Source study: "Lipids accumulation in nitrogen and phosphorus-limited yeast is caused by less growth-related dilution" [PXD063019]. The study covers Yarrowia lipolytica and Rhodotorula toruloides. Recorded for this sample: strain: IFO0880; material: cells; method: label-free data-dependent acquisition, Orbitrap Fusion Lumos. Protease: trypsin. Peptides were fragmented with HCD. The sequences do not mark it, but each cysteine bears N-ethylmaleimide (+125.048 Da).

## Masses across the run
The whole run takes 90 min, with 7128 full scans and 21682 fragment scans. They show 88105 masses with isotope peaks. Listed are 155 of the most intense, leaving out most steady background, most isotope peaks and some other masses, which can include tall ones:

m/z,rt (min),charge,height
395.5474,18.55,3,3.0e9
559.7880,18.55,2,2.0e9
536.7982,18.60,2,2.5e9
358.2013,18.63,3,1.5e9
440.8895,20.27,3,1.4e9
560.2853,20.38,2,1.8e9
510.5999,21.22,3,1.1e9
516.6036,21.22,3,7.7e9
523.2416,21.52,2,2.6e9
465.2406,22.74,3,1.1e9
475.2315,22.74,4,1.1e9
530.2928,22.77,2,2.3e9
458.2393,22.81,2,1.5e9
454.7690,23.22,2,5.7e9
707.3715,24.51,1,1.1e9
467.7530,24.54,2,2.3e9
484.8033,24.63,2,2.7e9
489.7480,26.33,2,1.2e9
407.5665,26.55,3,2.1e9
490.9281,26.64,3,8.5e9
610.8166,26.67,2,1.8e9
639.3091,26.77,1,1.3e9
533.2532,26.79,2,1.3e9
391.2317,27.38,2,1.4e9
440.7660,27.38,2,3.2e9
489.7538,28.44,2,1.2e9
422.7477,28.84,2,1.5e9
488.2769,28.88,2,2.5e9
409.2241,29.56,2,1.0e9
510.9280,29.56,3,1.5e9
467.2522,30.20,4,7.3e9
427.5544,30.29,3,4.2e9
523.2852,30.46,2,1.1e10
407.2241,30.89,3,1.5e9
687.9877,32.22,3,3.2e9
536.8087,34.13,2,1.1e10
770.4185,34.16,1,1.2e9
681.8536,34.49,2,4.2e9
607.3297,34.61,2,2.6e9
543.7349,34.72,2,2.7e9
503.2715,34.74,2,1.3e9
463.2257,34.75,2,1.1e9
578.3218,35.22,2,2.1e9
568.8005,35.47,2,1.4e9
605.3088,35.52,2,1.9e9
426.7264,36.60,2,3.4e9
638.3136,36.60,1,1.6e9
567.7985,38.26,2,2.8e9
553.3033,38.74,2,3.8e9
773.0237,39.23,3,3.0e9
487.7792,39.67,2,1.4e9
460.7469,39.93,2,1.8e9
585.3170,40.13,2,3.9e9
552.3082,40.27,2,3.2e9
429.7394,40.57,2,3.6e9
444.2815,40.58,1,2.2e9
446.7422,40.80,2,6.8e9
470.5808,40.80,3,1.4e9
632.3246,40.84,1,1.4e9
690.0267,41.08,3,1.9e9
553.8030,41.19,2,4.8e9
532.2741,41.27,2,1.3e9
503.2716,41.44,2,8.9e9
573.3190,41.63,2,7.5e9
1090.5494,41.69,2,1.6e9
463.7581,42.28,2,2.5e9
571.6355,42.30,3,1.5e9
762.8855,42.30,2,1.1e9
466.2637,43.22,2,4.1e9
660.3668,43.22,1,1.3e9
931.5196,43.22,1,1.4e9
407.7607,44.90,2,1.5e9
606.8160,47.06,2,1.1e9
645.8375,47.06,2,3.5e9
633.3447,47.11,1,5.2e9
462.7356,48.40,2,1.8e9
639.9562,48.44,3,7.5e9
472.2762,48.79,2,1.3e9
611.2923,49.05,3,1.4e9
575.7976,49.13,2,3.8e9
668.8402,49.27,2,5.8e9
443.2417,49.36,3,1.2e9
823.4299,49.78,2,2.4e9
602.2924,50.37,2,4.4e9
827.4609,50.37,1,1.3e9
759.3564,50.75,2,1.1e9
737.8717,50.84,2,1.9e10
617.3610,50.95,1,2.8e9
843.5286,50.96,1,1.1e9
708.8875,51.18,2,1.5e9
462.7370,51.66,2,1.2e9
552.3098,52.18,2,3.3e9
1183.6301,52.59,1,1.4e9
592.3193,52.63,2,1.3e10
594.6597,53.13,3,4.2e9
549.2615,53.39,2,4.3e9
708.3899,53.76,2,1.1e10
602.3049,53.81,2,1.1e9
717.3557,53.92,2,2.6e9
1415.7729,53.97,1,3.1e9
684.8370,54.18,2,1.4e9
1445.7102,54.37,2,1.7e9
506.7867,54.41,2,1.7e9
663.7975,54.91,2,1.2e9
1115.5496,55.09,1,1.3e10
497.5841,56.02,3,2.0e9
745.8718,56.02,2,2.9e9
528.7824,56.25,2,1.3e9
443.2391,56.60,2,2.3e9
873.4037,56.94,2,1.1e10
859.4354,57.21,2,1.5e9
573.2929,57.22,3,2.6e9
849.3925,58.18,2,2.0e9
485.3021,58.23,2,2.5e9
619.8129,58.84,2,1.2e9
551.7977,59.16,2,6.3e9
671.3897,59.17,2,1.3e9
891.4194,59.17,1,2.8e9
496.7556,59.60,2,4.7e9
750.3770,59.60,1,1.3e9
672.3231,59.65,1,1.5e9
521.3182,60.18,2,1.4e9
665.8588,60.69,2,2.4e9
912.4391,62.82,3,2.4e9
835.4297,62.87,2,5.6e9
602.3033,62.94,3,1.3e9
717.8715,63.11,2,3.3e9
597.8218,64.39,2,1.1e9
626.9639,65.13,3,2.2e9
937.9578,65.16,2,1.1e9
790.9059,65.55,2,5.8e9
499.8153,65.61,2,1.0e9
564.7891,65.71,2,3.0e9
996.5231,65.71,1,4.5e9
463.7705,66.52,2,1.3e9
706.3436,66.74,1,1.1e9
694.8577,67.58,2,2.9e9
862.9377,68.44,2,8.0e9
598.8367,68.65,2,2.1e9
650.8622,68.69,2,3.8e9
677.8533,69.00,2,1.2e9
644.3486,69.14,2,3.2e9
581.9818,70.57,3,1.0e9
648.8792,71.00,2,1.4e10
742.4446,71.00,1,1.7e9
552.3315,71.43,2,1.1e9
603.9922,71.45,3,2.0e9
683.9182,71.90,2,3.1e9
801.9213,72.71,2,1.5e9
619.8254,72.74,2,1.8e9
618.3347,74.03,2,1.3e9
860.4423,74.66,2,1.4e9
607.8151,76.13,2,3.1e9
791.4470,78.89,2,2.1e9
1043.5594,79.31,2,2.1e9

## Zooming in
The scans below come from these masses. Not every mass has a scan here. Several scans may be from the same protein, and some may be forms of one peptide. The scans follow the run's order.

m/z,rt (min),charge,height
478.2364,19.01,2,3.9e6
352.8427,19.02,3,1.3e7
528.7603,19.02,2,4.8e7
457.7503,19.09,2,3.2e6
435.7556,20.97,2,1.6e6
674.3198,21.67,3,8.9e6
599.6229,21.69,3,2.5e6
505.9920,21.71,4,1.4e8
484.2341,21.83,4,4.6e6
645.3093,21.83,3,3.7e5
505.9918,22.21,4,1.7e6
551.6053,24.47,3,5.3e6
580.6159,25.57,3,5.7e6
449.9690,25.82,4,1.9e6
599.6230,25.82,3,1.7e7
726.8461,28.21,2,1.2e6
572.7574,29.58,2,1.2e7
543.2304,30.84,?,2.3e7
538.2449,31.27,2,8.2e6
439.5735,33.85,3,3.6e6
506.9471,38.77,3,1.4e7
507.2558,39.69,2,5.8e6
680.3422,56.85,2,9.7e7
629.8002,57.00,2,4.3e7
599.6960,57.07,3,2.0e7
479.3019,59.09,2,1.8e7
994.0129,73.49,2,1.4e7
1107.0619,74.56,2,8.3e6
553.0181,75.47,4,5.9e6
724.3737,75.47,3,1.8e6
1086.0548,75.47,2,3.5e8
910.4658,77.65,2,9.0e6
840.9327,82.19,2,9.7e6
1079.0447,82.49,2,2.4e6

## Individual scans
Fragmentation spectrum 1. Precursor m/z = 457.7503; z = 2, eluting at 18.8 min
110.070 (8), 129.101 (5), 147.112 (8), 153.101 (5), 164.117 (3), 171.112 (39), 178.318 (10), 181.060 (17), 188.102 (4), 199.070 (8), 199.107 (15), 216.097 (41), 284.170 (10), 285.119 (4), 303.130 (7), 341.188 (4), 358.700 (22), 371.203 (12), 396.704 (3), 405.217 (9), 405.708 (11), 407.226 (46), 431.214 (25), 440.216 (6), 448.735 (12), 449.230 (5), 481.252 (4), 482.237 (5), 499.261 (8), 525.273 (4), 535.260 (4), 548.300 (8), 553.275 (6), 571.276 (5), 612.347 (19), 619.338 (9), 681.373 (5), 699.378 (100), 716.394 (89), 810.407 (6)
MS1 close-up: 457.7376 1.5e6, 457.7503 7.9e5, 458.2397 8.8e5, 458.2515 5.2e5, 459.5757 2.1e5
Sequence: TPPAGSSLGK (probable)
From: RHTO0S02e06084g1_1 (RHTO0S_02e06084g, A0A061APR7)
Interpreted peaks:
129.101 → y1-H2O
147.112 → y1
171.112 → a2
199.107 → b2
216.097 → int AGS
303.130 → int AGSS
358.700 → y8 2+
407.226 → y9 2+
449.230 → p-NH3 2+
548.300 → y6
619.338 → y7
716.394 → y8

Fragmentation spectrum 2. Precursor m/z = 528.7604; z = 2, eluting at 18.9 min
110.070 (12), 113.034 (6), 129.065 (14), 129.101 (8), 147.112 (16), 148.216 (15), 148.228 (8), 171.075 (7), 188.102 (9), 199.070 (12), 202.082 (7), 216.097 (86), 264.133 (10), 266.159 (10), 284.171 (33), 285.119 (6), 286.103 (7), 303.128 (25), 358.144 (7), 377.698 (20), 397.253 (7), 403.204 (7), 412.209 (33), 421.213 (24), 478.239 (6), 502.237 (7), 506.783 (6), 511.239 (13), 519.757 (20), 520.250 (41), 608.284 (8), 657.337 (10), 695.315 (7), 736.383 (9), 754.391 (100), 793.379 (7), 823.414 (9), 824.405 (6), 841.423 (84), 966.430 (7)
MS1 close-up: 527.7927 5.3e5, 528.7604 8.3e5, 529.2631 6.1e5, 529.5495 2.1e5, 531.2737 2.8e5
Sequence: TNSPEMIHK (secure)
From: Pyruvate kinase (FGENESH: predicted gene_3.225, A0A0K3CAL1)
Interpreted peaks:
110.070 → immonium H
129.101 → y1-H2O
147.112 → y1
188.102 → a2
199.070 → b2-NH3
202.082 → int NS
216.097 → b2
266.159 → y2-H2O
284.171 → y2
285.119 → b3-H2O
286.103 → b3-NH3
303.128 → b3
358.144 → int PEM
377.698 → y6 2+
397.253 → y3
412.209 → y7-H2O 2+
421.213 → y7 2+
478.239 → y8 2+
519.757 → p-H2O 2+
520.250 → p-NH3 2+
608.284 → int PEMIH
657.337 → y5
736.383 → y6-H2O
754.391 → y6
823.414 → y7-H2O
841.423 → y7

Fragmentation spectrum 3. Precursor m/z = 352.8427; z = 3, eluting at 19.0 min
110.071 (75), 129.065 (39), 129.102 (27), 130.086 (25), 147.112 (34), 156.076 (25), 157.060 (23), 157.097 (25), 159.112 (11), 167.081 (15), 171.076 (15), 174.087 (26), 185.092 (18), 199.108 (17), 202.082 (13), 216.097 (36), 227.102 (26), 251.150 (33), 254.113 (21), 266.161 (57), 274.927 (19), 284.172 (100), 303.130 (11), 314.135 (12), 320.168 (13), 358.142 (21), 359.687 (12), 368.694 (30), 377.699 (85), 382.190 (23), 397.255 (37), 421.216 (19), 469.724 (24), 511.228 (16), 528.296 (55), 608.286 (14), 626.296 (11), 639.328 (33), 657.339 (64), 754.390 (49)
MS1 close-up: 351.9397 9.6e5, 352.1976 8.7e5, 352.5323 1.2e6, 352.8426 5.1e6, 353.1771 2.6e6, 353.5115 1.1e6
Same neutral mass as scan 2, in a different charge state and at about the same time. The peaks in common include that scan's b3, y1, y2, y3, y5, y6, y6 2+ and y7 2+.
Sequence: TNSPEMIHK (secure)
From: Pyruvate kinase (FGENESH: predicted gene_3.225, A0A0K3CAL1)
Interpreted peaks:
110.071 → immonium H
129.102 → y1-H2O
130.086 → y1-NH3
147.112 → y1
157.097 → int SP-CO
167.081 → int SP-H2O
174.087 → int NS-CO
185.092 → int SP
199.108 → int PE-CO
202.082 → int NS
216.097 → b2
227.102 → int PE
251.150 → int IH
266.161 → y2-H2O
284.172 → y2
303.130 → b3
314.135 → int SPE
320.168 → y5-H2O 2+
358.142 → int PEM
368.694 → y6-H2O 2+
377.699 → y6 2+
382.190 → int MIH
397.255 → y3
421.216 → y7 2+
469.724 → y8-NH3 2+
528.296 → y4
608.286 → int PEMIH
639.328 → y5-H2O
657.339 → y5
754.390 → y6

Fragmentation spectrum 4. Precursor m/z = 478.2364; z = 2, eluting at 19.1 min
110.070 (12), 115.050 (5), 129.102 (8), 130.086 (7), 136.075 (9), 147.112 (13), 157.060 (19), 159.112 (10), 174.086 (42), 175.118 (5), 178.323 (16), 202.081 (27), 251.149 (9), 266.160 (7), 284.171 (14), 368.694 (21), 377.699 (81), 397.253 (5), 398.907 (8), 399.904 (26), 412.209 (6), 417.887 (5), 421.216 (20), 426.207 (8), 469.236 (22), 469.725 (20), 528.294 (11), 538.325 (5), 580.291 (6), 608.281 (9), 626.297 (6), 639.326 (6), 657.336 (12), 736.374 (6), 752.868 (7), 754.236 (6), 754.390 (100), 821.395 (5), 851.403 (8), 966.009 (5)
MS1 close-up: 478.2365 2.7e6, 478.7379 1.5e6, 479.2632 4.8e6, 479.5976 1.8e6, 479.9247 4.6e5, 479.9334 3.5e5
Compared with scan 2, this peptide measures about 101.05 Da lighter. The two peak together, so the shorter may have broken off the longer in the ion source. The peaks in common include scan 2's y1, y2, y3, y5, y6, y6 2+ and y7 2+. Moved by the same mass: that scan's b3 to 202.081 (b2 here).
Sequence: NSPEMIHK (secure)
From: Pyruvate kinase (FGENESH: predicted gene_3.225, A0A0K3CAL1)
Interpreted peaks:
110.070 → immonium H
129.102 → y1-H2O
130.086 → y1-NH3
147.112 → y1
174.086 → a2
202.081 → b2
251.149 → int IH
266.160 → y2-H2O
284.171 → y2
368.694 → y6-H2O 2+
377.699 → y6 2+
397.253 → y3
412.209 → y7-H2O 2+
421.216 → y7 2+
469.725 → p-NH3 2+
528.294 → y4
608.281 → int PEMIH
639.326 → y5-H2O
657.336 → y5
736.374 → y6-H2O
754.390 → y6

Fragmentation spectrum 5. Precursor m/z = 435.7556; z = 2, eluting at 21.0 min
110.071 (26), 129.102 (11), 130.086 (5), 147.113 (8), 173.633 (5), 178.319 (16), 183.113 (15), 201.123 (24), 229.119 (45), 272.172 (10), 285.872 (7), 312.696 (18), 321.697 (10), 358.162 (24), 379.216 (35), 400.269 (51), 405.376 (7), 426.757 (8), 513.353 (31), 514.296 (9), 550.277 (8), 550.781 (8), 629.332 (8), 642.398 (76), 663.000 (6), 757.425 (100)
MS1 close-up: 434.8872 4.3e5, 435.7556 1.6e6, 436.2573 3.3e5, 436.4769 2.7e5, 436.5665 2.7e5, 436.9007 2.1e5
Sequence: LDELPRK (probable)
From: PAN2-PAN3 deadenylation complex catalytic subunit PAN2 (FGENESH: predicted gene_1.187, A0A0K3CB17)
Interpreted peaks:
129.102 → y1-H2O
130.086 → y1-NH3
147.113 → y1
201.123 → a2
229.119 → b2
312.696 → y5-H2O 2+
321.697 → y5 2+
358.162 → b3
379.216 → y6 2+
400.269 → y3
426.757 → p-H2O 2+
513.353 → y4
642.398 → y5
757.425 → y6

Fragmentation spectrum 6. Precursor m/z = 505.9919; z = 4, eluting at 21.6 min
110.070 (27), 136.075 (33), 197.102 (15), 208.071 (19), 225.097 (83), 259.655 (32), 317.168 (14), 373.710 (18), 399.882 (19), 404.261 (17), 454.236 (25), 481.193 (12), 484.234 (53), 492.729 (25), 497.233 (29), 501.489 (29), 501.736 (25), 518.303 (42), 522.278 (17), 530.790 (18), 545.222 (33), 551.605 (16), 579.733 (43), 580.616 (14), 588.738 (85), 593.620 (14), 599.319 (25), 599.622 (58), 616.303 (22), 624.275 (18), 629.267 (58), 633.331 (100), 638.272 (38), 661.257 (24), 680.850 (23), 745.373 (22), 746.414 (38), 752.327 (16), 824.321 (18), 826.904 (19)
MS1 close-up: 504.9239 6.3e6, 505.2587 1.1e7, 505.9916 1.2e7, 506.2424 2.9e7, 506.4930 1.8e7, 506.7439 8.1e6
Sequence: SHGSYEYHQSVIDNTRK (secure)
From: Pyruvate kinase (FGENESH: predicted gene_3.225, A0A0K3CAL1)
Interpreted peaks:
110.070 → immonium H
136.075 → immonium Y
197.102 → a2
225.097 → b2
259.655 → y4 2+
317.168 → y5 2+
373.710 → y6 2+
399.882 → y10 3+
404.261 → y3
454.236 → y11 3+
481.193 → b8 2+
484.234 → y16 4+
501.489 → p-H2O 4+
501.736 → p-NH3 4+
518.303 → y4
522.278 → y9-NH3 2+
530.790 → y9 2+
545.222 → b9 2+
551.605 → y13 3+
579.733 → b10-H2O 2+
580.616 → y14 3+
588.738 → b10 2+
599.319 → y10 2+
599.622 → y15 3+
616.303 → y5-NH3
629.267 → b11-H2O 2+
633.331 → y5
638.272 → b11 2+
661.257 → b6
680.850 → y11 2+
745.373 → y12 2+
746.414 → y6
752.327 → b13 2+
824.321 → b7
826.904 → y13 2+

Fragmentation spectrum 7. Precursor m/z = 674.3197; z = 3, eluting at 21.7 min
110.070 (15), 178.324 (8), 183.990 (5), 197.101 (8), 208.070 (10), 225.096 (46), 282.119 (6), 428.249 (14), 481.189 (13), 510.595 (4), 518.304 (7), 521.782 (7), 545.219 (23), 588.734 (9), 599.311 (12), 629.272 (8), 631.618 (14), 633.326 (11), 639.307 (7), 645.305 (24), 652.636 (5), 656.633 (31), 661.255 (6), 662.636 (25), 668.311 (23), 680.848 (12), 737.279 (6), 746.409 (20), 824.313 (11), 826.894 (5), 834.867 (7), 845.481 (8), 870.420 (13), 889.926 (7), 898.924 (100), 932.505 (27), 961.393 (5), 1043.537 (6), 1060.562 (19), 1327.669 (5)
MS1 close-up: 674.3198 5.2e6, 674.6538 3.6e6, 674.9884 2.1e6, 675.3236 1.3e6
The same neutral mass as scan 6, at another charge and at about the same time. The peaks in common include that scan's b9 2+, b10 2+, y4, y5, y6, y10 2+, y11 2+ and y13 2+.
Sequence: SHGSYEYHQSVIDNTRK (secure)
From: Pyruvate kinase (FGENESH: predicted gene_3.225, A0A0K3CAL1)
Interpreted peaks:
110.070 → immonium H
197.101 → a2
225.096 → b2
282.119 → b3
428.249 → int QSVI
481.189 → b8 2+
518.304 → y4
521.782 → y9-H2O 2+
545.219 → b9 2+
588.734 → b10 2+
599.311 → y10 2+
629.272 → b11-H2O 2+
633.326 → y5
645.305 → y16 3+
661.255 → b6
668.311 → p-H2O 3+
680.848 → y11 2+
746.409 → y6
824.313 → b7
826.894 → y13 2+
845.481 → y7
870.420 → y14 2+
889.926 → y15-H2O 2+
898.924 → y15 2+
932.505 → y8
1043.537 → y9-NH3
1060.562 → y9

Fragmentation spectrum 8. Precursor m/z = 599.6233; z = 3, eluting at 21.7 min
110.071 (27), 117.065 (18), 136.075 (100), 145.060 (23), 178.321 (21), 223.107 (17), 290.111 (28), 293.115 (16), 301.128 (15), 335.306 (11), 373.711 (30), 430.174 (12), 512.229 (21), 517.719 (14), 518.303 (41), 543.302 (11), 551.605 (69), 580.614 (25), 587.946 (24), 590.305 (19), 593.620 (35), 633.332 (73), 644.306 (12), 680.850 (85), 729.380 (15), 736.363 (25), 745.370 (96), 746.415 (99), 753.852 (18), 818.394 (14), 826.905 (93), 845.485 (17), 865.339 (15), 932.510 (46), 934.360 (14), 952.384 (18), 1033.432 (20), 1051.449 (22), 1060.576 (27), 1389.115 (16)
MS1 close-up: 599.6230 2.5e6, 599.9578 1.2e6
Relative to scan 7, the neutral mass is about 224.09 Da lighter. The two peak together, so the shorter may have broken off the longer in the ion source. Recurring here: scan 7's y4, y5, y6, y7, y8, y9, y11 2+ and y13 2+.
Sequence: GSYEYHQSVIDNTRK (secure)
From: Pyruvate kinase (FGENESH: predicted gene_3.225, A0A0K3CAL1)
Interpreted peaks:
110.071 → immonium H
117.065 → a2
136.075 → immonium Y
145.060 → b2
290.111 → b3-H2O
293.115 → int YE
301.128 → int YH
373.711 → y6 2+
430.174 → int EYH
517.719 → b9-NH3 2+
518.303 → y4
551.605 → y13 3+
580.614 → y14 3+
593.620 → p-H2O 3+
633.332 → y5
680.850 → y11 2+
729.380 → y6-NH3
736.363 → y12-H2O 2+
745.370 → y12 2+
746.415 → y6
818.394 → y13-NH3 2+
826.905 → y13 2+
845.485 → y7
865.339 → b7
932.510 → y8
934.360 → b8-H2O
952.384 → b8
1033.432 → b9-H2O
1051.449 → b9
1060.576 → y9

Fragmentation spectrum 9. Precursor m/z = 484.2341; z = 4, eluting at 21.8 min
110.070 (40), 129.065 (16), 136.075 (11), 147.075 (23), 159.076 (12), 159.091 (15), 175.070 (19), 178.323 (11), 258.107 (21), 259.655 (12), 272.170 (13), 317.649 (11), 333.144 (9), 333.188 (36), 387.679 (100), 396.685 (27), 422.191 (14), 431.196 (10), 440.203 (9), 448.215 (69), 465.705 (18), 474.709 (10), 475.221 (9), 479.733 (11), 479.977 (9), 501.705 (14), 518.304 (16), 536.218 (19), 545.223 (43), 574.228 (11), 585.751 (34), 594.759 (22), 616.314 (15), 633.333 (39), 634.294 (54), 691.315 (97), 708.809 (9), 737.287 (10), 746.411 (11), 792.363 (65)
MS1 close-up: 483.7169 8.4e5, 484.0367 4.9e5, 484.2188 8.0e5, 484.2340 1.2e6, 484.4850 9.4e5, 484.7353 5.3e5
Compared with scan 7, the neutral mass is about 87.03 Da lighter. The peaks in common include that scan's y4, y5 and y6. Shifted by that mass, divided by the ion's charge: that scan's b6 to 574.228 (b5 here), b7 to 737.287 (b6 here), b9 2+ to 501.705 (b8 2+ here), b10 2+ to 545.223 (b9 2+ here).
Sequence: HGSYEYHQSVIDNTRK (probable)
From: Pyruvate kinase (FGENESH: predicted gene_3.225, A0A0K3CAL1)
Interpreted peaks:
110.070 → immonium H
136.075 → immonium Y
259.655 → y4 2+
479.733 → p-H2O 4+
479.977 → p-NH3 4+
501.705 → b8 2+
518.304 → y4
536.218 → b9-H2O 2+
545.223 → b9 2+
574.228 → b5
585.751 → b10-H2O 2+
594.759 → b10 2+
633.333 → y5
708.809 → b12 2+
737.287 → b6
746.411 → y6

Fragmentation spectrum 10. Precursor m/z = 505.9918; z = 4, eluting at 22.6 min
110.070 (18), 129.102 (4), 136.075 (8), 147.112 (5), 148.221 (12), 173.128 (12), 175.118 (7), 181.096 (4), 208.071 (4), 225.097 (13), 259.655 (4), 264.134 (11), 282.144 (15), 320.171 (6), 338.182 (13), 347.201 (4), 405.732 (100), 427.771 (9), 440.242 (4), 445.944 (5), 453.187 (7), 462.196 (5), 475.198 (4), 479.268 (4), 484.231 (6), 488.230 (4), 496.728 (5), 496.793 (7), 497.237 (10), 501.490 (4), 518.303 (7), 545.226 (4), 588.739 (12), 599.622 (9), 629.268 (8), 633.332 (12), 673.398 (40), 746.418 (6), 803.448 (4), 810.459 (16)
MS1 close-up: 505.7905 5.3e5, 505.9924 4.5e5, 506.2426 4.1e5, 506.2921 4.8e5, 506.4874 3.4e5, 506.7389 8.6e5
Same precursor as scan 6. Recurring here: scan 6's b9 2+, b10 2+, y4, y4 2+, y5, y6, y15 3+ and y16 4+.
Sequence: SHGSYEYHQSVIDNTRK (probable)
From: Pyruvate kinase (FGENESH: predicted gene_3.225, A0A0K3CAL1)
Interpreted peaks:
110.070 → immonium H
129.102 → y1-H2O
136.075 → immonium Y
147.112 → y1
225.097 → b2
259.655 → y4 2+
484.231 → y16 4+
501.490 → p-H2O 4+
518.303 → y4
545.226 → b9 2+
588.739 → b10 2+
599.622 → y15 3+
629.268 → b11-H2O 2+
633.332 → y5
746.418 → y6

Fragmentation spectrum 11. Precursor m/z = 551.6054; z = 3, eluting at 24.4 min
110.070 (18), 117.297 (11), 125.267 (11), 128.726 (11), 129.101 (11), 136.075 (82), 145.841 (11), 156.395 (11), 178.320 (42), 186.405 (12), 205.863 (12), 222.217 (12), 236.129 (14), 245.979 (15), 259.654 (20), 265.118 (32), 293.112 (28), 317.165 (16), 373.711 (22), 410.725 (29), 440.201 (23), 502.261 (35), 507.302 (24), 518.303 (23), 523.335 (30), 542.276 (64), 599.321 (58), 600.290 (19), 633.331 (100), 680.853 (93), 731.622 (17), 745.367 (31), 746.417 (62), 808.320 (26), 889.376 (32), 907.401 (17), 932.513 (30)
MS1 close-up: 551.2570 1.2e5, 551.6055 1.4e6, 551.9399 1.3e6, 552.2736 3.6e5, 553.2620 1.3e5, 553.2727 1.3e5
Compared with scan 8, this peptide measures about 144.05 Da lighter. The peaks in common include scan 8's y4, y5, y6, y6 2+, y8, y11 2+ and y12 2+. Shifted by that mass: that scan's b8 to 808.320 (b6 here), b9 to 907.401 (b7 here).
Sequence: YEYHQSVIDNTRK (secure)
From: Pyruvate kinase (FGENESH: predicted gene_3.225, A0A0K3CAL1)
Interpreted peaks:
110.070 → immonium H
129.101 → y1-H2O
136.075 → immonium Y
259.654 → y4 2+
265.118 → a2
293.112 → b2
317.165 → y5 2+
373.711 → y6 2+
518.303 → y4
599.321 → y10 2+
633.331 → y5
680.853 → y11 2+
745.367 → y12 2+
746.417 → y6
808.320 → b6
889.376 → b7-H2O
907.401 → b7
932.513 → y8

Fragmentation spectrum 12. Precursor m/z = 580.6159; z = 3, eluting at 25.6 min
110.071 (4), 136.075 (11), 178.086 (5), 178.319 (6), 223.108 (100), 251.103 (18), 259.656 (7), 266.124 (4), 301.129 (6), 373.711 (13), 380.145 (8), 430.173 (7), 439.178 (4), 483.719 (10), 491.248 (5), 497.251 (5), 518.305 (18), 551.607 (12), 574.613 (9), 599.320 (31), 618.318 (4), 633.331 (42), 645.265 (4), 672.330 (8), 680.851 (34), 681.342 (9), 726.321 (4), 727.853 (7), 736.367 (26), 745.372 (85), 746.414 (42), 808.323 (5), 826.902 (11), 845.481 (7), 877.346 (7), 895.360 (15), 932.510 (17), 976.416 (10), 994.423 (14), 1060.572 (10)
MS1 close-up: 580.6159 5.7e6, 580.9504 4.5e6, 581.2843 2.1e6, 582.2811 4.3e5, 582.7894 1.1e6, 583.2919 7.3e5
Against scan 8, the neutral mass is about 57.02 Da lighter. Recurring here: scan 8's y6 2+, y7, y8, y9, y11 2+, y12 2+, y13 2+ and y13 3+. Moved by the same mass: scan 8's b7 to 808.323 (b6 here), b8 to 895.360 (b7 here), b9 to 994.423 (b8 here).
Sequence: SYEYHQSVIDNTRK (secure)
From: Pyruvate kinase (FGENESH: predicted gene_3.225, A0A0K3CAL1)
Interpreted peaks:
110.071 → immonium H
136.075 → immonium Y
223.108 → a2
251.103 → b2
259.656 → y4 2+
266.124 → int HQ
301.129 → int YH
373.711 → y6 2+
380.145 → b3
430.173 → int EYH
439.178 → b7-H2O 2+
497.251 → y12 3+
518.305 → y4
551.607 → y13 3+
574.613 → p-H2O 3+
599.320 → y10 2+
633.331 → y5
680.851 → y11 2+
736.367 → y12-H2O 2+
745.372 → y12 2+
746.414 → y6
808.323 → b6
826.902 → y13 2+
845.481 → y7
877.346 → b7-H2O
895.360 → b7
932.510 → y8
976.416 → b8-H2O
994.423 → b8
1060.572 → y9

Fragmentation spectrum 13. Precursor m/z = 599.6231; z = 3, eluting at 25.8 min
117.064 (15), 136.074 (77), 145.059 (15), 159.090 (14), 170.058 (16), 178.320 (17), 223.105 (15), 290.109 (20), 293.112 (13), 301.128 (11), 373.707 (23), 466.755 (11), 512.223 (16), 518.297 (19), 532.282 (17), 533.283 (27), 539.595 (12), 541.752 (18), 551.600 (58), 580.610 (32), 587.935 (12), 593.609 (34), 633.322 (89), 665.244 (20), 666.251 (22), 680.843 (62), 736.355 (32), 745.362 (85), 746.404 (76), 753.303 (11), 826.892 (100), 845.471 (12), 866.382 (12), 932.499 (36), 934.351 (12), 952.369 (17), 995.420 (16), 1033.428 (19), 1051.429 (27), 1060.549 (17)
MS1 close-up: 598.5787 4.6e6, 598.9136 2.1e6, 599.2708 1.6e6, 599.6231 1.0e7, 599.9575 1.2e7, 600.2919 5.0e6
Same precursor as scan 8, but 4 min later. The peaks in common include that scan's y6 2+, y7, y8, y11 2+, y12 2+, y13 2+, y13 3+ and y14 3+.
Sequence: GSYEYHQSVIDNTRK (secure)
From: Pyruvate kinase (FGENESH: predicted gene_3.225, A0A0K3CAL1)
Interpreted peaks:
117.064 → a2
136.074 → immonium Y
145.059 → b2
290.109 → b3-H2O
301.128 → int YH
373.707 → y6 2+
466.755 → y8 2+
518.297 → y4
551.600 → y13 3+
580.610 → y14 3+
593.609 → p-H2O 3+
633.322 → y5
680.843 → y11 2+
736.355 → y12-H2O 2+
745.362 → y12 2+
746.404 → y6
826.892 → y13 2+
845.471 → y7
932.499 → y8
934.351 → b8-H2O
952.369 → b8
1033.428 → b9-H2O
1051.429 → b9

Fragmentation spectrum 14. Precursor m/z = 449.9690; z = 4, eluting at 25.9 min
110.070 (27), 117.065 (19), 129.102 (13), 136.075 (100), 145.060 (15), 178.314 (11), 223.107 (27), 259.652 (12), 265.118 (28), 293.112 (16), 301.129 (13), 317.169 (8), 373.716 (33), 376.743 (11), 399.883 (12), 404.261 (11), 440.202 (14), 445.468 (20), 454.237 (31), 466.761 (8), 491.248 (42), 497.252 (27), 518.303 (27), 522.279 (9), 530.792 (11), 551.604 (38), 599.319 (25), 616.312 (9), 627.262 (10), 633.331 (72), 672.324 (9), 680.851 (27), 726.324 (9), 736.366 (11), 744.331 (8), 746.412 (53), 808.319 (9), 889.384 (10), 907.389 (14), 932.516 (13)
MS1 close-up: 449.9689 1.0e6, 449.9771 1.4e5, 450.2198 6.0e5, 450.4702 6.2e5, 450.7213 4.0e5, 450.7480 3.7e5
Same neutral mass as scan 13, at another charge and at about the same time. Shared peaks include that scan's y4, y5, y6, y6 2+, y8, y8 2+, y11 2+ and y13 3+.
Sequence: GSYEYHQSVIDNTRK (secure)
From: Pyruvate kinase (FGENESH: predicted gene_3.225, A0A0K3CAL1)
Interpreted peaks:
110.070 → immonium H
117.065 → a2
129.102 → y1-H2O
136.075 → immonium Y
145.060 → b2
259.652 → y4 2+
265.118 → int YE-CO
293.112 → int YE
301.129 → int YH
317.169 → y5 2+
373.716 → y6 2+
399.883 → y10 3+
404.261 → y3
445.468 → p-H2O 4+
454.237 → y11 3+
466.761 → y8 2+
497.252 → y12 3+
518.303 → y4
522.279 → y9-NH3 2+
530.792 → y9 2+
551.604 → y13 3+
599.319 → y10 2+
616.312 → y5-NH3
633.331 → y5
680.851 → y11 2+
736.366 → y12-H2O 2+
746.412 → y6
932.516 → y8

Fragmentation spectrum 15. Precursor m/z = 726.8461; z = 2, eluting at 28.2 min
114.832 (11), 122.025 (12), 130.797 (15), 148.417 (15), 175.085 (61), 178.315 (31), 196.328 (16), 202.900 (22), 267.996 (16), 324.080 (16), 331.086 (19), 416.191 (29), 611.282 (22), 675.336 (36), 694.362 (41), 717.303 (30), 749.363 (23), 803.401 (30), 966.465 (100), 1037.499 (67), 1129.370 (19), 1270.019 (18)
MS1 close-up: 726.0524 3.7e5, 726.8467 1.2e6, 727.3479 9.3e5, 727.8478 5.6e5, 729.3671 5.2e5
Sequence: none found

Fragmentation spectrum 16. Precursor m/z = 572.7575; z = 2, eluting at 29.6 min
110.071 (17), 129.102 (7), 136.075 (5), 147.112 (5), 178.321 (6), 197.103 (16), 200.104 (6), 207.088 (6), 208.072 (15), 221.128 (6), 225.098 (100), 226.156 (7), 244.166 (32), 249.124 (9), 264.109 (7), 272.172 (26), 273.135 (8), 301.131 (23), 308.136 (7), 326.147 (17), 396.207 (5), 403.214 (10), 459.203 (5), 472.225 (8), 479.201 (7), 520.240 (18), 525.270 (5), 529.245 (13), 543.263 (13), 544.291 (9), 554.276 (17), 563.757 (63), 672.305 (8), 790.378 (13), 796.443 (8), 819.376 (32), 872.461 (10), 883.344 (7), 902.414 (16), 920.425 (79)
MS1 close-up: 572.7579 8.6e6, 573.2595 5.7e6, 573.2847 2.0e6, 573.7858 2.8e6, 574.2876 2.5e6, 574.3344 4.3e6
Sequence: SHTFEACPK (secure)
From: PAN2-PAN3 deadenylation complex catalytic subunit PAN2 (FGENESH: predicted gene_1.187, A0A0K3CB17)
Interpreted peaks:
110.071 → immonium H
129.102 → y1-H2O
147.112 → y1
197.103 → a2
207.088 → b2-H2O
221.128 → int TF-CO
225.098 → b2
226.156 → y2-H2O
244.166 → y2
249.124 → int TF
308.136 → b3-H2O
326.147 → b3
472.225 → y3
520.240 → y8-H2O 2+
529.245 → y8 2+
543.263 → y4
563.757 → p-H2O 2+
672.305 → y5
819.376 → y6
883.344 → b7-H2O
902.414 → y7-H2O
920.425 → y7

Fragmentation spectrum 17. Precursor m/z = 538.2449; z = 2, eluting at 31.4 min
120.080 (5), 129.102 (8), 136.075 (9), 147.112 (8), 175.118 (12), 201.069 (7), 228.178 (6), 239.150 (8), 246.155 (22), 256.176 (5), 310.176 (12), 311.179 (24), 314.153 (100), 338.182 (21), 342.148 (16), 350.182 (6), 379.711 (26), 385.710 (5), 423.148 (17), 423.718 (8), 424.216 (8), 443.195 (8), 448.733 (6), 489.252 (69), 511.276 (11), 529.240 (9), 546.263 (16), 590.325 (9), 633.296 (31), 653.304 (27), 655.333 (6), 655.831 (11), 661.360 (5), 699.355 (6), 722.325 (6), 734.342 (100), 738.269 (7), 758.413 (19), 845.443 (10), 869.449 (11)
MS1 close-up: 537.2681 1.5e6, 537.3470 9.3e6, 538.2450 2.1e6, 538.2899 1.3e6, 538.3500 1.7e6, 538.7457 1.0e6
Sequence: CITSGGADAR (secure)
From: Diphosphomevalonate decarboxylase (FGENESH: predicted gene_2.5, A0A0K3C915)
Interpreted peaks:
175.118 → y1
201.069 → a1
246.155 → y2
314.153 → a2
342.148 → b2
424.216 → y9 2+
443.195 → b3
529.240 → p-H2O 2+
546.263 → y6
633.296 → y7
734.342 → y8

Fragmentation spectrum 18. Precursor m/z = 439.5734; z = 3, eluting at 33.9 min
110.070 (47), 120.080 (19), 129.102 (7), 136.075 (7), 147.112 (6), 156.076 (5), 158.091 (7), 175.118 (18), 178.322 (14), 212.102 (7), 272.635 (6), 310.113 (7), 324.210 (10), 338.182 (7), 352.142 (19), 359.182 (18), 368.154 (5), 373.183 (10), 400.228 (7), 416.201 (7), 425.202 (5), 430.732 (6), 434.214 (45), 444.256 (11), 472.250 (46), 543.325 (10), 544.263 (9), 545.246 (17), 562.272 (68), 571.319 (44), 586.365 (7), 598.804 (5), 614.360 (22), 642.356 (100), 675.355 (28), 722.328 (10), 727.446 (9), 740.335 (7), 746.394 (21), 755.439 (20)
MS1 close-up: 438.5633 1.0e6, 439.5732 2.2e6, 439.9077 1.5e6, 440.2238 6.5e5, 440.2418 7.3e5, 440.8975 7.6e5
Sequence: RDTVVAIQGW[Oxidation]R (favoured)
From: Pyruvate kinase (FGENESH: predicted gene_3.225, A0A0K3CAL1), if the peptide is right
Interpreted peaks:
158.091 → y1-NH3
175.118 → y1
338.182 → y5 2+
359.182 → y2-H2O
373.183 → b3
416.201 → y3-H2O
434.214 → y3
444.256 → a4
472.250 → b4
543.325 → a5
544.263 → y4-H2O
545.246 → y4-NH3
562.272 → y4
571.319 → b5
614.360 → a6
642.356 → b6
675.355 → y5
727.446 → a7
746.394 → y6
755.439 → b7

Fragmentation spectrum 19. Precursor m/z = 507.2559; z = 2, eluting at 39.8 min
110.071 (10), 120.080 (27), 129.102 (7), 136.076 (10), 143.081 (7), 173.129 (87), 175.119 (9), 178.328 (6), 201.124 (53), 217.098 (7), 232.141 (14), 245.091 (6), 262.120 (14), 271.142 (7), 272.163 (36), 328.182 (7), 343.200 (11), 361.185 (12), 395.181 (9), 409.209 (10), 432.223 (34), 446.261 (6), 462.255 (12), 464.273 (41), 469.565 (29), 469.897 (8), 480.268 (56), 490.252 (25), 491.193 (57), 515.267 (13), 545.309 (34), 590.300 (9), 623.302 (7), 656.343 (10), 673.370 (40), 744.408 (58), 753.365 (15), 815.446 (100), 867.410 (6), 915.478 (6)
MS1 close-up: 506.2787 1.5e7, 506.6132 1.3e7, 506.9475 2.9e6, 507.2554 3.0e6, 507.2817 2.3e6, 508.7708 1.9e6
Sequence: no peptide assigned

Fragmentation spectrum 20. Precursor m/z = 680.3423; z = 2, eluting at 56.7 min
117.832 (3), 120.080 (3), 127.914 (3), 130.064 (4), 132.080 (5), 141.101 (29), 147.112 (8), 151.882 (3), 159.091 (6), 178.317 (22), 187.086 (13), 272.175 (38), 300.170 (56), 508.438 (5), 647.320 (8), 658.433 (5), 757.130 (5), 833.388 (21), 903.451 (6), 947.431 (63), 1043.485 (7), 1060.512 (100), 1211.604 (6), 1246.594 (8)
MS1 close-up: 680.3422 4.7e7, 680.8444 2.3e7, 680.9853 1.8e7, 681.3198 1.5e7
Sequence: LWLNGEEEEIK (secure)
From: Diphosphomevalonate decarboxylase (FGENESH: predicted gene_2.5, A0A0K3C915)
Interpreted peaks:
147.112 → y1
159.091 → immonium W
272.175 → a2
300.170 → b2
647.320 → y5
833.388 → y7
947.431 → y8
1043.485 → y9-NH3
1060.512 → y9
1246.594 → y10

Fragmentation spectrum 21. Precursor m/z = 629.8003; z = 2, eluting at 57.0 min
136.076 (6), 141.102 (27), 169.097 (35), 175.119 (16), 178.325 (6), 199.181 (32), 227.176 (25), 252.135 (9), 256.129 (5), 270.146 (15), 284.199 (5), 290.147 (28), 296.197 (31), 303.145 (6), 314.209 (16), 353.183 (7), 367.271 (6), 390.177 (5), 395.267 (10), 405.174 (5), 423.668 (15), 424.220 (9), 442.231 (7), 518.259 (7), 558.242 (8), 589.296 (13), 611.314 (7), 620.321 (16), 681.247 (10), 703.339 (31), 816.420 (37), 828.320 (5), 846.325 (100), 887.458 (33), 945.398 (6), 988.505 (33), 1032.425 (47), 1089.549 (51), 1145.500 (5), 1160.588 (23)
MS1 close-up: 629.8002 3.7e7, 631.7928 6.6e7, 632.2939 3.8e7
Sequence: ILSVPEDDSHF (secure)
From: Pyruvate kinase (FGENESH: predicted gene_3.225, A0A0K3CAL1)
Interpreted peaks:
199.181 → a2
227.176 → b2
296.197 → b3-H2O
303.145 → y2
314.209 → b3
390.177 → y3
395.267 → b4-H2O
423.668 → y7 2+
681.247 → int PEDDSH
828.320 → y7-H2O
846.325 → y7
945.398 → y8
1032.425 → y9
1145.500 → y10

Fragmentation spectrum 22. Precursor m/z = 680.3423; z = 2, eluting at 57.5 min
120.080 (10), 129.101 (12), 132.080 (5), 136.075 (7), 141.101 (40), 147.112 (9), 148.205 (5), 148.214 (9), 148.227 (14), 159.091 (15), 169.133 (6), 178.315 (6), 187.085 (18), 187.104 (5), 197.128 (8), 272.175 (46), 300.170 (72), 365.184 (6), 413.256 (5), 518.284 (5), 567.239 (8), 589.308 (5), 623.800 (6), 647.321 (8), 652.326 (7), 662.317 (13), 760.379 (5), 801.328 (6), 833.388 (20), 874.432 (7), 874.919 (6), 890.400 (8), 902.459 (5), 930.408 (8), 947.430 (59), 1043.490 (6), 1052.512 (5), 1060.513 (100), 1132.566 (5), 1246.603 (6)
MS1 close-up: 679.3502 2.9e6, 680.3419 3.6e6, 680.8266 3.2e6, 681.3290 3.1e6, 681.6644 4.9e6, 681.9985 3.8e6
The same precursor as scan 20. Recurring here: scan 20's b2, y1, y5, y7, y8, y9 and y10.
Sequence: LWLNGEEEEIK (secure)
From: Diphosphomevalonate decarboxylase (FGENESH: predicted gene_2.5, A0A0K3C915)
Interpreted peaks:
129.101 → y1-H2O
147.112 → y1
159.091 → immonium W
272.175 → a2
300.170 → b2
413.256 → b3
518.284 → y4
623.800 → y10 2+
647.321 → y5
833.388 → y7
930.408 → y8-NH3
947.430 → y8
1043.490 → y9-NH3
1060.513 → y9
1246.603 → y10

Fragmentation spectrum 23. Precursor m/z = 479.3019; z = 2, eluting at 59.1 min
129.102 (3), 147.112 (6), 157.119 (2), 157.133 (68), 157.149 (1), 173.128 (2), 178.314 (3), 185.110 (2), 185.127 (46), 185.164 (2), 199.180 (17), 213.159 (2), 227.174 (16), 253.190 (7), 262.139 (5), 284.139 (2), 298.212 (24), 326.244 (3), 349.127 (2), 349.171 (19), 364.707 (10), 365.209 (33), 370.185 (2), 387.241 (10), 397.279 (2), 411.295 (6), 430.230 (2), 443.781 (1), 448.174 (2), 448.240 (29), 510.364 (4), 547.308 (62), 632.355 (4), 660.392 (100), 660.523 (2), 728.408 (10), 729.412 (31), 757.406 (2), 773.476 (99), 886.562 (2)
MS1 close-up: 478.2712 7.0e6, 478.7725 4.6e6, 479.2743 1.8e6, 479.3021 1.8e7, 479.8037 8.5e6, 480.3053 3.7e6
Sequence: ALILVVSDK (secure)
From: Diphosphomevalonate decarboxylase (FGENESH: predicted gene_2.5, A0A0K3C915)
Interpreted peaks:
129.102 → y1-H2O
147.112 → y1
157.133 → a2
185.127 → b2
185.164 → int LV-CO
199.180 → int LI-CO
213.159 → int LV
227.174 → int LI
262.139 → y2
298.212 → b3
326.244 → int ILV
349.171 → y3
387.241 → y7 2+
411.295 → b4
430.230 → y4-H2O
443.781 → y8 2+
448.240 → y4
510.364 → b5
547.308 → y5
660.392 → y6
773.476 → y7
886.562 → y8

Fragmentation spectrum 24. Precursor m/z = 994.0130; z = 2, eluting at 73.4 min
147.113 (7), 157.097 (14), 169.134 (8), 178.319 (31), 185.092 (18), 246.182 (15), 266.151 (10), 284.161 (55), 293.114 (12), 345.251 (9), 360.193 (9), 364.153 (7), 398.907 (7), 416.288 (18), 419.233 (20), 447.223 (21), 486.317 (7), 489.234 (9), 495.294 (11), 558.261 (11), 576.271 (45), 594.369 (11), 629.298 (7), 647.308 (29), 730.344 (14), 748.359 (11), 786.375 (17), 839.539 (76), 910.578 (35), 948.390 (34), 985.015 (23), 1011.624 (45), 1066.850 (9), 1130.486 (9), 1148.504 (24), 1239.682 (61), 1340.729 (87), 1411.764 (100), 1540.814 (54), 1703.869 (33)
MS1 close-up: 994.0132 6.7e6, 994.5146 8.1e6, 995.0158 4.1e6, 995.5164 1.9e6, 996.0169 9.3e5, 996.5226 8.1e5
Sequence: SPVYEATCTAPVNIAVVK (secure)
From: Diphosphomevalonate decarboxylase (FGENESH: predicted gene_2.5, A0A0K3C915)
Interpreted peaks:
147.113 → y1
157.097 → a2
185.092 → b2
246.182 → y2
266.151 → b3-H2O
284.161 → b3
293.114 → int YE
345.251 → y3
360.193 → int PVY
364.153 → int YEA
416.288 → y4
419.233 → a4
447.223 → b4
489.234 → int PVYE
495.294 → int PVNIA
558.261 → b5-H2O
576.271 → b5
629.298 → b6-H2O
647.308 → b6
730.344 → b7-H2O
748.359 → b7
839.539 → y8
910.578 → y9
985.015 → p-H2O 2+
1011.624 → y10
1130.486 → b10-H2O
1148.504 → b10
1239.682 → y11
1340.729 → y12
1411.764 → y13
1540.814 → y14
1703.869 → y15

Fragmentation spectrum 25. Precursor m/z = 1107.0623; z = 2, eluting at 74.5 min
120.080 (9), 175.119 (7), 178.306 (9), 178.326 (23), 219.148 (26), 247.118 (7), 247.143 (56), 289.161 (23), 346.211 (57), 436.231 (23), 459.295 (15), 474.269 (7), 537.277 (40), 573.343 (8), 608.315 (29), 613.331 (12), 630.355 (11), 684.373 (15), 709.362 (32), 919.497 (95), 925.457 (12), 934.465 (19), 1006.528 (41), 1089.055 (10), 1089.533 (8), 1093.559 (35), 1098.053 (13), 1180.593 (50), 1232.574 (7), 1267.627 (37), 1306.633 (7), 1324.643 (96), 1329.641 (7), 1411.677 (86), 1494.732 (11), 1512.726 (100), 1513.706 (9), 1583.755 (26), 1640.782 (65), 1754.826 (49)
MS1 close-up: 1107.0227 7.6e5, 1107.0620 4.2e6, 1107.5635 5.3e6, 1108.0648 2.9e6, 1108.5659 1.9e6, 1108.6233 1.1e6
Sequence: FVVLNGATSGSSSSPLTATFGGR (secure)
From: Afadin-and alpha-actinin-Binding-domain containing protein (AAT19DRAFT_12212, A0A2T0AFN2)
Interpreted peaks:
120.080 → immonium F
175.119 → y1
219.148 → a2
247.143 → b2
289.161 → y3
346.211 → b3
436.231 → y4
459.295 → b4
537.277 → y5
573.343 → b5
608.315 → y6
613.331 → b6-NH3
630.355 → b6
684.373 → b7-NH3
709.362 → y7
919.497 → y9
925.457 → y20-H2O 2+
934.465 → y20 2+
1006.528 → y10
1093.559 → y11
1098.053 → p-H2O 2+
1180.593 → y12
1267.627 → y13
1306.633 → y14-H2O
1324.643 → y14
1411.677 → y15
1512.726 → y16
1583.755 → y17
1640.782 → y18
1754.826 → y19

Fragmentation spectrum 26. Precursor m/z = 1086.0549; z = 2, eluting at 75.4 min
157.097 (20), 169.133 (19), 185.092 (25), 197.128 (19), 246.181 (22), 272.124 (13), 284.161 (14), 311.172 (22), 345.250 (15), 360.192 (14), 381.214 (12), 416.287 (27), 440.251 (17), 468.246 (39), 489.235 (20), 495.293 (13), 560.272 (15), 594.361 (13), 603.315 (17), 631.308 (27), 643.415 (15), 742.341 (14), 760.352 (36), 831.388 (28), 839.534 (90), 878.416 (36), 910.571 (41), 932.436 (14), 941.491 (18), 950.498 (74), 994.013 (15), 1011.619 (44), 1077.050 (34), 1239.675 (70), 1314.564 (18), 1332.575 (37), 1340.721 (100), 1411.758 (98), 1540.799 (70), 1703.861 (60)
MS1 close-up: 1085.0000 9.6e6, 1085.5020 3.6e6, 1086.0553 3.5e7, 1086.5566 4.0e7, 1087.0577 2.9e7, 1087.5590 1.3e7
Relative to scan 24, this peptide measures about 184.08 Da heavier. The peaks in common include that scan's y8, y9, y10, y11, y12, y13, y14 and y15. Shifted by that mass: that scan's b3 to 468.246 (b5 here), b4 to 631.308 (b6 here), b5 to 760.352 (b7 here), b6 to 831.388 (b8 here), b7 to 932.436 (b9 here).
Sequence: SPSPVYEATCTAPVNIAVVK (secure)
From: Diphosphomevalonate decarboxylase (FGENESH: predicted gene_2.5, A0A0K3C915)
Interpreted peaks:
157.097 → a2
169.133 → int PV-CO
185.092 → b2
197.128 → int PV
246.181 → y2
272.124 → b3
284.161 → int SPV
311.172 → int PVN
345.250 → y3
360.192 → int PVY
381.214 → int PSPV
416.287 → y4
440.251 → a5
468.246 → b5
489.235 → int PVYE
495.293 → int PVNIA
560.272 → int PVYEA
594.361 → int PVNIAV
603.315 → a6
631.308 → b6
643.415 → y6
742.341 → b7-H2O
760.352 → b7
831.388 → b8
839.534 → y8
910.571 → y9
932.436 → b9
941.491 → y17-H2O 2+
950.498 → y17 2+
994.013 → y18 2+
1011.619 → y10
1077.050 → p-H2O 2+
1239.675 → y11
1314.564 → b12-H2O
1332.575 → b12
1340.721 → y12
1411.758 → y13
1540.799 → y14
1703.861 → y15

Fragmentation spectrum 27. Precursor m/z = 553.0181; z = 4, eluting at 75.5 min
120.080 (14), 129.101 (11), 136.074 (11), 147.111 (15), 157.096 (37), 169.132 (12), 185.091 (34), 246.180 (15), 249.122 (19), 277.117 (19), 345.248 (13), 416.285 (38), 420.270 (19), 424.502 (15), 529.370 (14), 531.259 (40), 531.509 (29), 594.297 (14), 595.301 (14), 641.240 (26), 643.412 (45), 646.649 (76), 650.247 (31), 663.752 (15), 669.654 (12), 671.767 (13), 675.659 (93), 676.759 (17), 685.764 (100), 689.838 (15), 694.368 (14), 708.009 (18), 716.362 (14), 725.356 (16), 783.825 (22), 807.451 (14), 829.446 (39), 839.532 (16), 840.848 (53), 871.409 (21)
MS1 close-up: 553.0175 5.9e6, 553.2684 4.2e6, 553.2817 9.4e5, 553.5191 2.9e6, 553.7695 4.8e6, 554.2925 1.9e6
Sequence: no confident match

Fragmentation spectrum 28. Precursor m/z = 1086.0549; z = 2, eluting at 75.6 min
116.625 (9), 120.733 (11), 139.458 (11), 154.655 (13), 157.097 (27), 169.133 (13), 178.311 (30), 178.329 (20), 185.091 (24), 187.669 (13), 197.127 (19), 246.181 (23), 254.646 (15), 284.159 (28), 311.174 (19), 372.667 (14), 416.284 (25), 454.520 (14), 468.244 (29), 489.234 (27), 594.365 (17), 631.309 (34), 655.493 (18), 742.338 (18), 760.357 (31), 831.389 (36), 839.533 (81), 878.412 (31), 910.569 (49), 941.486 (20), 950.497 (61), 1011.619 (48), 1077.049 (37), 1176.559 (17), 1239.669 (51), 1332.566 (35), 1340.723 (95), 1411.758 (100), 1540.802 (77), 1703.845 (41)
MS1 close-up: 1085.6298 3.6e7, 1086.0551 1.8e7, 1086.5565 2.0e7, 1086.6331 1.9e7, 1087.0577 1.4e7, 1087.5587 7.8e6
Same precursor as scan 26 and at about the same time. The peaks in common include scan 26's y8, y9, y10, y11, y12, y13, y14 and y17 2+.
Sequence: SPSPVYEATCTAPVNIAVVK (secure)
From: Diphosphomevalonate decarboxylase (FGENESH: predicted gene_2.5, A0A0K3C915)
Interpreted peaks:
157.097 → a2
169.133 → int PV-CO
185.091 → b2
197.127 → int PV
246.181 → y2
284.159 → int SPV
416.284 → y4
468.244 → b5
489.234 → int PVYE
631.309 → b6
742.338 → b7-H2O
760.357 → b7
831.389 → b8
839.533 → y8
910.569 → y9
941.486 → y17-H2O 2+
950.497 → y17 2+
1011.619 → y10
1077.049 → p-H2O 2+
1239.669 → y11
1332.566 → b12
1340.723 → y12
1411.758 → y13
1540.802 → y14

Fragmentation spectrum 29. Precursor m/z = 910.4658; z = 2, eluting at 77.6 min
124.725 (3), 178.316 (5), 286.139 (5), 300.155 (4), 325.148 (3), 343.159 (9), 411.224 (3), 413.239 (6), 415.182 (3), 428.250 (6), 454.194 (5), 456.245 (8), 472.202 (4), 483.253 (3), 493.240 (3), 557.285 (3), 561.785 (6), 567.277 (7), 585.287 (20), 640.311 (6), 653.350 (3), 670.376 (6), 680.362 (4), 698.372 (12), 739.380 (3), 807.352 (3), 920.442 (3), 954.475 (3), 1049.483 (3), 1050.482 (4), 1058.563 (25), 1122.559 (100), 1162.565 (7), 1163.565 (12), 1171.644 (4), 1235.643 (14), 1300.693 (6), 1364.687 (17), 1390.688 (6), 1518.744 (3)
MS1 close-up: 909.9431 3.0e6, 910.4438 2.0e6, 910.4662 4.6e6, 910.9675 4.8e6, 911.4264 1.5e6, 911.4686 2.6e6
Sequence: GDLGIEIPASQVFM[Oxidation]AQK (secure)
From: Pyruvate kinase (FGENESH: predicted gene_3.225, A0A0K3CAL1)
Interpreted peaks:
286.139 → b3
300.155 → int GIE
325.148 → b4-H2O
343.159 → b4
411.224 → int EIPA
413.239 → int LGIE
428.250 → a5
456.245 → b5
483.253 → int PASQV
493.240 → y4
561.785 → y10 2+
567.277 → b6-H2O
585.287 → b6
640.311 → y5
670.376 → a7
680.362 → b7-H2O
698.372 → b7
739.380 → y6
954.475 → y8
1058.563 → y10-CH4SO
1122.559 → y10
1171.644 → y11-CH4SO
1235.643 → y11
1300.693 → y12-CH4SO
1364.687 → y12

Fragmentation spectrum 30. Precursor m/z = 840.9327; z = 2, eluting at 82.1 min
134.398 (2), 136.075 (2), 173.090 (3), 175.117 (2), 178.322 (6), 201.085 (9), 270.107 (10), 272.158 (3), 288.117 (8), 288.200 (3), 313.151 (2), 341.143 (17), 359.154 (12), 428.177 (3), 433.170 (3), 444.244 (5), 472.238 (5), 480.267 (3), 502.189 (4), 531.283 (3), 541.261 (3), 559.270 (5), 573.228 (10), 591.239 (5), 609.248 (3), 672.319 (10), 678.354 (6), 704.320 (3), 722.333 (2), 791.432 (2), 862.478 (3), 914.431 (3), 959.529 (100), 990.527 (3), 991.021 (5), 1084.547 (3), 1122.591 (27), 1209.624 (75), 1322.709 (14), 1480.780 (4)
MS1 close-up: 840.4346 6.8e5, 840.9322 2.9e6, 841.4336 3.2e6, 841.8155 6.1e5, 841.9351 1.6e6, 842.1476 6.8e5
Sequence: AESAISYPALFNELR (secure)
From: Pyruvate kinase (FGENESH: predicted gene_3.225, A0A0K3CAL1)
Interpreted peaks:
136.075 → immonium Y
173.090 → a2
175.117 → y1
201.085 → b2
270.107 → b3-H2O
272.158 → int SAI
288.117 → b3
288.200 → y2
341.143 → b4-H2O
359.154 → b4
444.244 → a5
472.238 → b5
480.267 → y8 2+
531.283 → y4
541.261 → b6-H2O
559.270 → b6
678.354 → y5
704.320 → b7-H2O
722.333 → b7
791.432 → y6
862.478 → y7
959.529 → y8
1122.591 → y9
1209.624 → y10
1322.709 → y11
1480.780 → y13

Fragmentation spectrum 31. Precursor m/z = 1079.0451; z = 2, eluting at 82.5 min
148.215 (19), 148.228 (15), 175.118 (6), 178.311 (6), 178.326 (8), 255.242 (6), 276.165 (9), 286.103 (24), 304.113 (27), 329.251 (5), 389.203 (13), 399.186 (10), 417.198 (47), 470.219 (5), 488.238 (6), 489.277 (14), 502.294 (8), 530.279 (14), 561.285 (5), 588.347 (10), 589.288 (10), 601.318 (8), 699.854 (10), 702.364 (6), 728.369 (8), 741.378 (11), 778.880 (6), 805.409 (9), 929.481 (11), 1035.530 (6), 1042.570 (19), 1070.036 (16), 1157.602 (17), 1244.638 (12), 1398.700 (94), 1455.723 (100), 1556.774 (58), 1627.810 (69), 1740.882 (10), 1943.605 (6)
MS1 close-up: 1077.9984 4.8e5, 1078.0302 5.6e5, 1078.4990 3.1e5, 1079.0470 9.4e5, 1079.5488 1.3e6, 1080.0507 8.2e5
Sequence: SSEIIATGPGSDLCIVNVTR (secure)
From: PAN2-PAN3 deadenylation complex catalytic subunit PAN2 (FGENESH: predicted gene_1.187, A0A0K3CB17)
Interpreted peaks:
175.118 → y1
276.165 → y2
286.103 → b3-H2O
304.113 → b3
389.203 → a4
399.186 → b4-H2O
417.198 → b4
489.277 → y4
530.279 → b5
588.347 → y5
601.318 → b6
699.854 → y12 2+
702.364 → b7
728.369 → y13 2+
741.378 → b8-H2O
778.880 → y14 2+
805.409 → y15-H2O 2+
929.481 → y7
1035.530 → y19 2+
1042.570 → y8
1070.036 → p-H2O 2+
1157.602 → y9
1244.638 → y10
1398.700 → y12
1455.723 → y13
1556.774 → y14
1627.810 → y15
1740.882 → y16

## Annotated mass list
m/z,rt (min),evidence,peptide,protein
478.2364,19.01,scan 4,NSPEMIHK,Pyruvate kinase (A0A0K3CAL1)
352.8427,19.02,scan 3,TNSPEMIHK,Pyruvate kinase (A0A0K3CAL1)
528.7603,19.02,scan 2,TNSPEMIHK,Pyruvate kinase (A0A0K3CAL1)
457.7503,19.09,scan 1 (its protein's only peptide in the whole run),TPPAGSSLGK,RHTO0S02e06084g1_1 (A0A061APR7) (rests on one peptide)
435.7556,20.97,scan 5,LDELPRK,PAN2-PAN3 deadenylation complex catalytic subunit PAN2 (A0A0K3CB17)
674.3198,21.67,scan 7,SHGSYEYHQSVIDNTRK,Pyruvate kinase (A0A0K3CAL1)
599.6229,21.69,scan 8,GSYEYHQSVIDNTRK,Pyruvate kinase (A0A0K3CAL1)
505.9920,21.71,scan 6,SHGSYEYHQSVIDNTRK,Pyruvate kinase (A0A0K3CAL1)
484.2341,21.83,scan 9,HGSYEYHQSVIDNTRK,Pyruvate kinase (A0A0K3CAL1)
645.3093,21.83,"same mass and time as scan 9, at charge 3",HGSYEYHQSVIDNTRK,Pyruvate kinase (A0A0K3CAL1)
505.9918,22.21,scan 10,SHGSYEYHQSVIDNTRK,Pyruvate kinase (A0A0K3CAL1)
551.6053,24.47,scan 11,YEYHQSVIDNTRK,Pyruvate kinase (A0A0K3CAL1)
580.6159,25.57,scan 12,SYEYHQSVIDNTRK,Pyruvate kinase (A0A0K3CAL1)
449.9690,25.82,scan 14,GSYEYHQSVIDNTRK,Pyruvate kinase (A0A0K3CAL1)
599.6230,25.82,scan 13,GSYEYHQSVIDNTRK,Pyruvate kinase (A0A0K3CAL1)
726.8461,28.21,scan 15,unlabelled,-
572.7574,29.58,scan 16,SHTFEACPK,PAN2-PAN3 deadenylation complex catalytic subunit PAN2 (A0A0K3CB17)
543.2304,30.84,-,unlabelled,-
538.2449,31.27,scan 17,CITSGGADAR,Diphosphomevalonate decarboxylase (A0A0K3C915)
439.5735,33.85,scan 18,RDTVVAIQGW[Oxidation]R (uncertain),"Pyruvate kinase (A0A0K3CAL1), if the peptide is right"
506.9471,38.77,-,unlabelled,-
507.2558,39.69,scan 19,unlabelled,-
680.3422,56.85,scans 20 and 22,LWLNGEEEEIK,Diphosphomevalonate decarboxylase (A0A0K3C915)
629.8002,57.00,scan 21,ILSVPEDDSHF,Pyruvate kinase (A0A0K3CAL1)
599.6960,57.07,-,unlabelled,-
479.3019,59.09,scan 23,ALILVVSDK,Diphosphomevalonate decarboxylase (A0A0K3C915)
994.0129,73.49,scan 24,SPVYEATCTAPVNIAVVK,Diphosphomevalonate decarboxylase (A0A0K3C915)
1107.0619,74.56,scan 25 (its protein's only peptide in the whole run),FVVLNGATSGSSSSPLTATFGGR,Afadin-and alpha-actinin-Binding-domain containing protein (A0A2T0AFN2) (rests on one peptide)
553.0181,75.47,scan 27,unlabelled,-
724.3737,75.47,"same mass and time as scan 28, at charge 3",SPSPVYEATCTAPVNIAVVK,Diphosphomevalonate decarboxylase (A0A0K3C915)
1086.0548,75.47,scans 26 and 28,SPSPVYEATCTAPVNIAVVK,Diphosphomevalonate decarboxylase (A0A0K3C915)
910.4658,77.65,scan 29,GDLGIEIPASQVFM[Oxidation]AQK,Pyruvate kinase (A0A0K3CAL1)
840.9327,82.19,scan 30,AESAISYPALFNELR,Pyruvate kinase (A0A0K3CAL1)
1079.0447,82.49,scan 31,SSEIIATGPGSDLCIVNVTR,PAN2-PAN3 deadenylation complex catalytic subunit PAN2 (A0A0K3CB17)

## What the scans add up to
- Scans 2, 3, 4, 6, 7, 8, 9, 10, 11, 12, 13, 14, 21, 29 and 30: 10 peptides of Pyruvate kinase (FGENESH: predicted gene_3.225, A0A0K3CAL1). These scans cover residues 45-53, 67-83, 278-294, 368-382 and 513-523 of its 529 residues. Scan 18 may belong here too.
- Scans 5, 16 and 31: 3 peptides of PAN2-PAN3 deadenylation complex catalytic subunit PAN2 (FGENESH: predicted gene_1.187, A0A0K3CB17). These scans cover residues 133-152, 533-541 and 909-915 of its 1176 residues.
- Scans 17, 20, 22, 23, 24, 26 and 28: 5 peptides of Diphosphomevalonate decarboxylase (FGENESH: predicted gene_2.5, A0A0K3C915). These scans cover residues 2-21, 55-64, 67-77 and 205-213 of its 412 residues.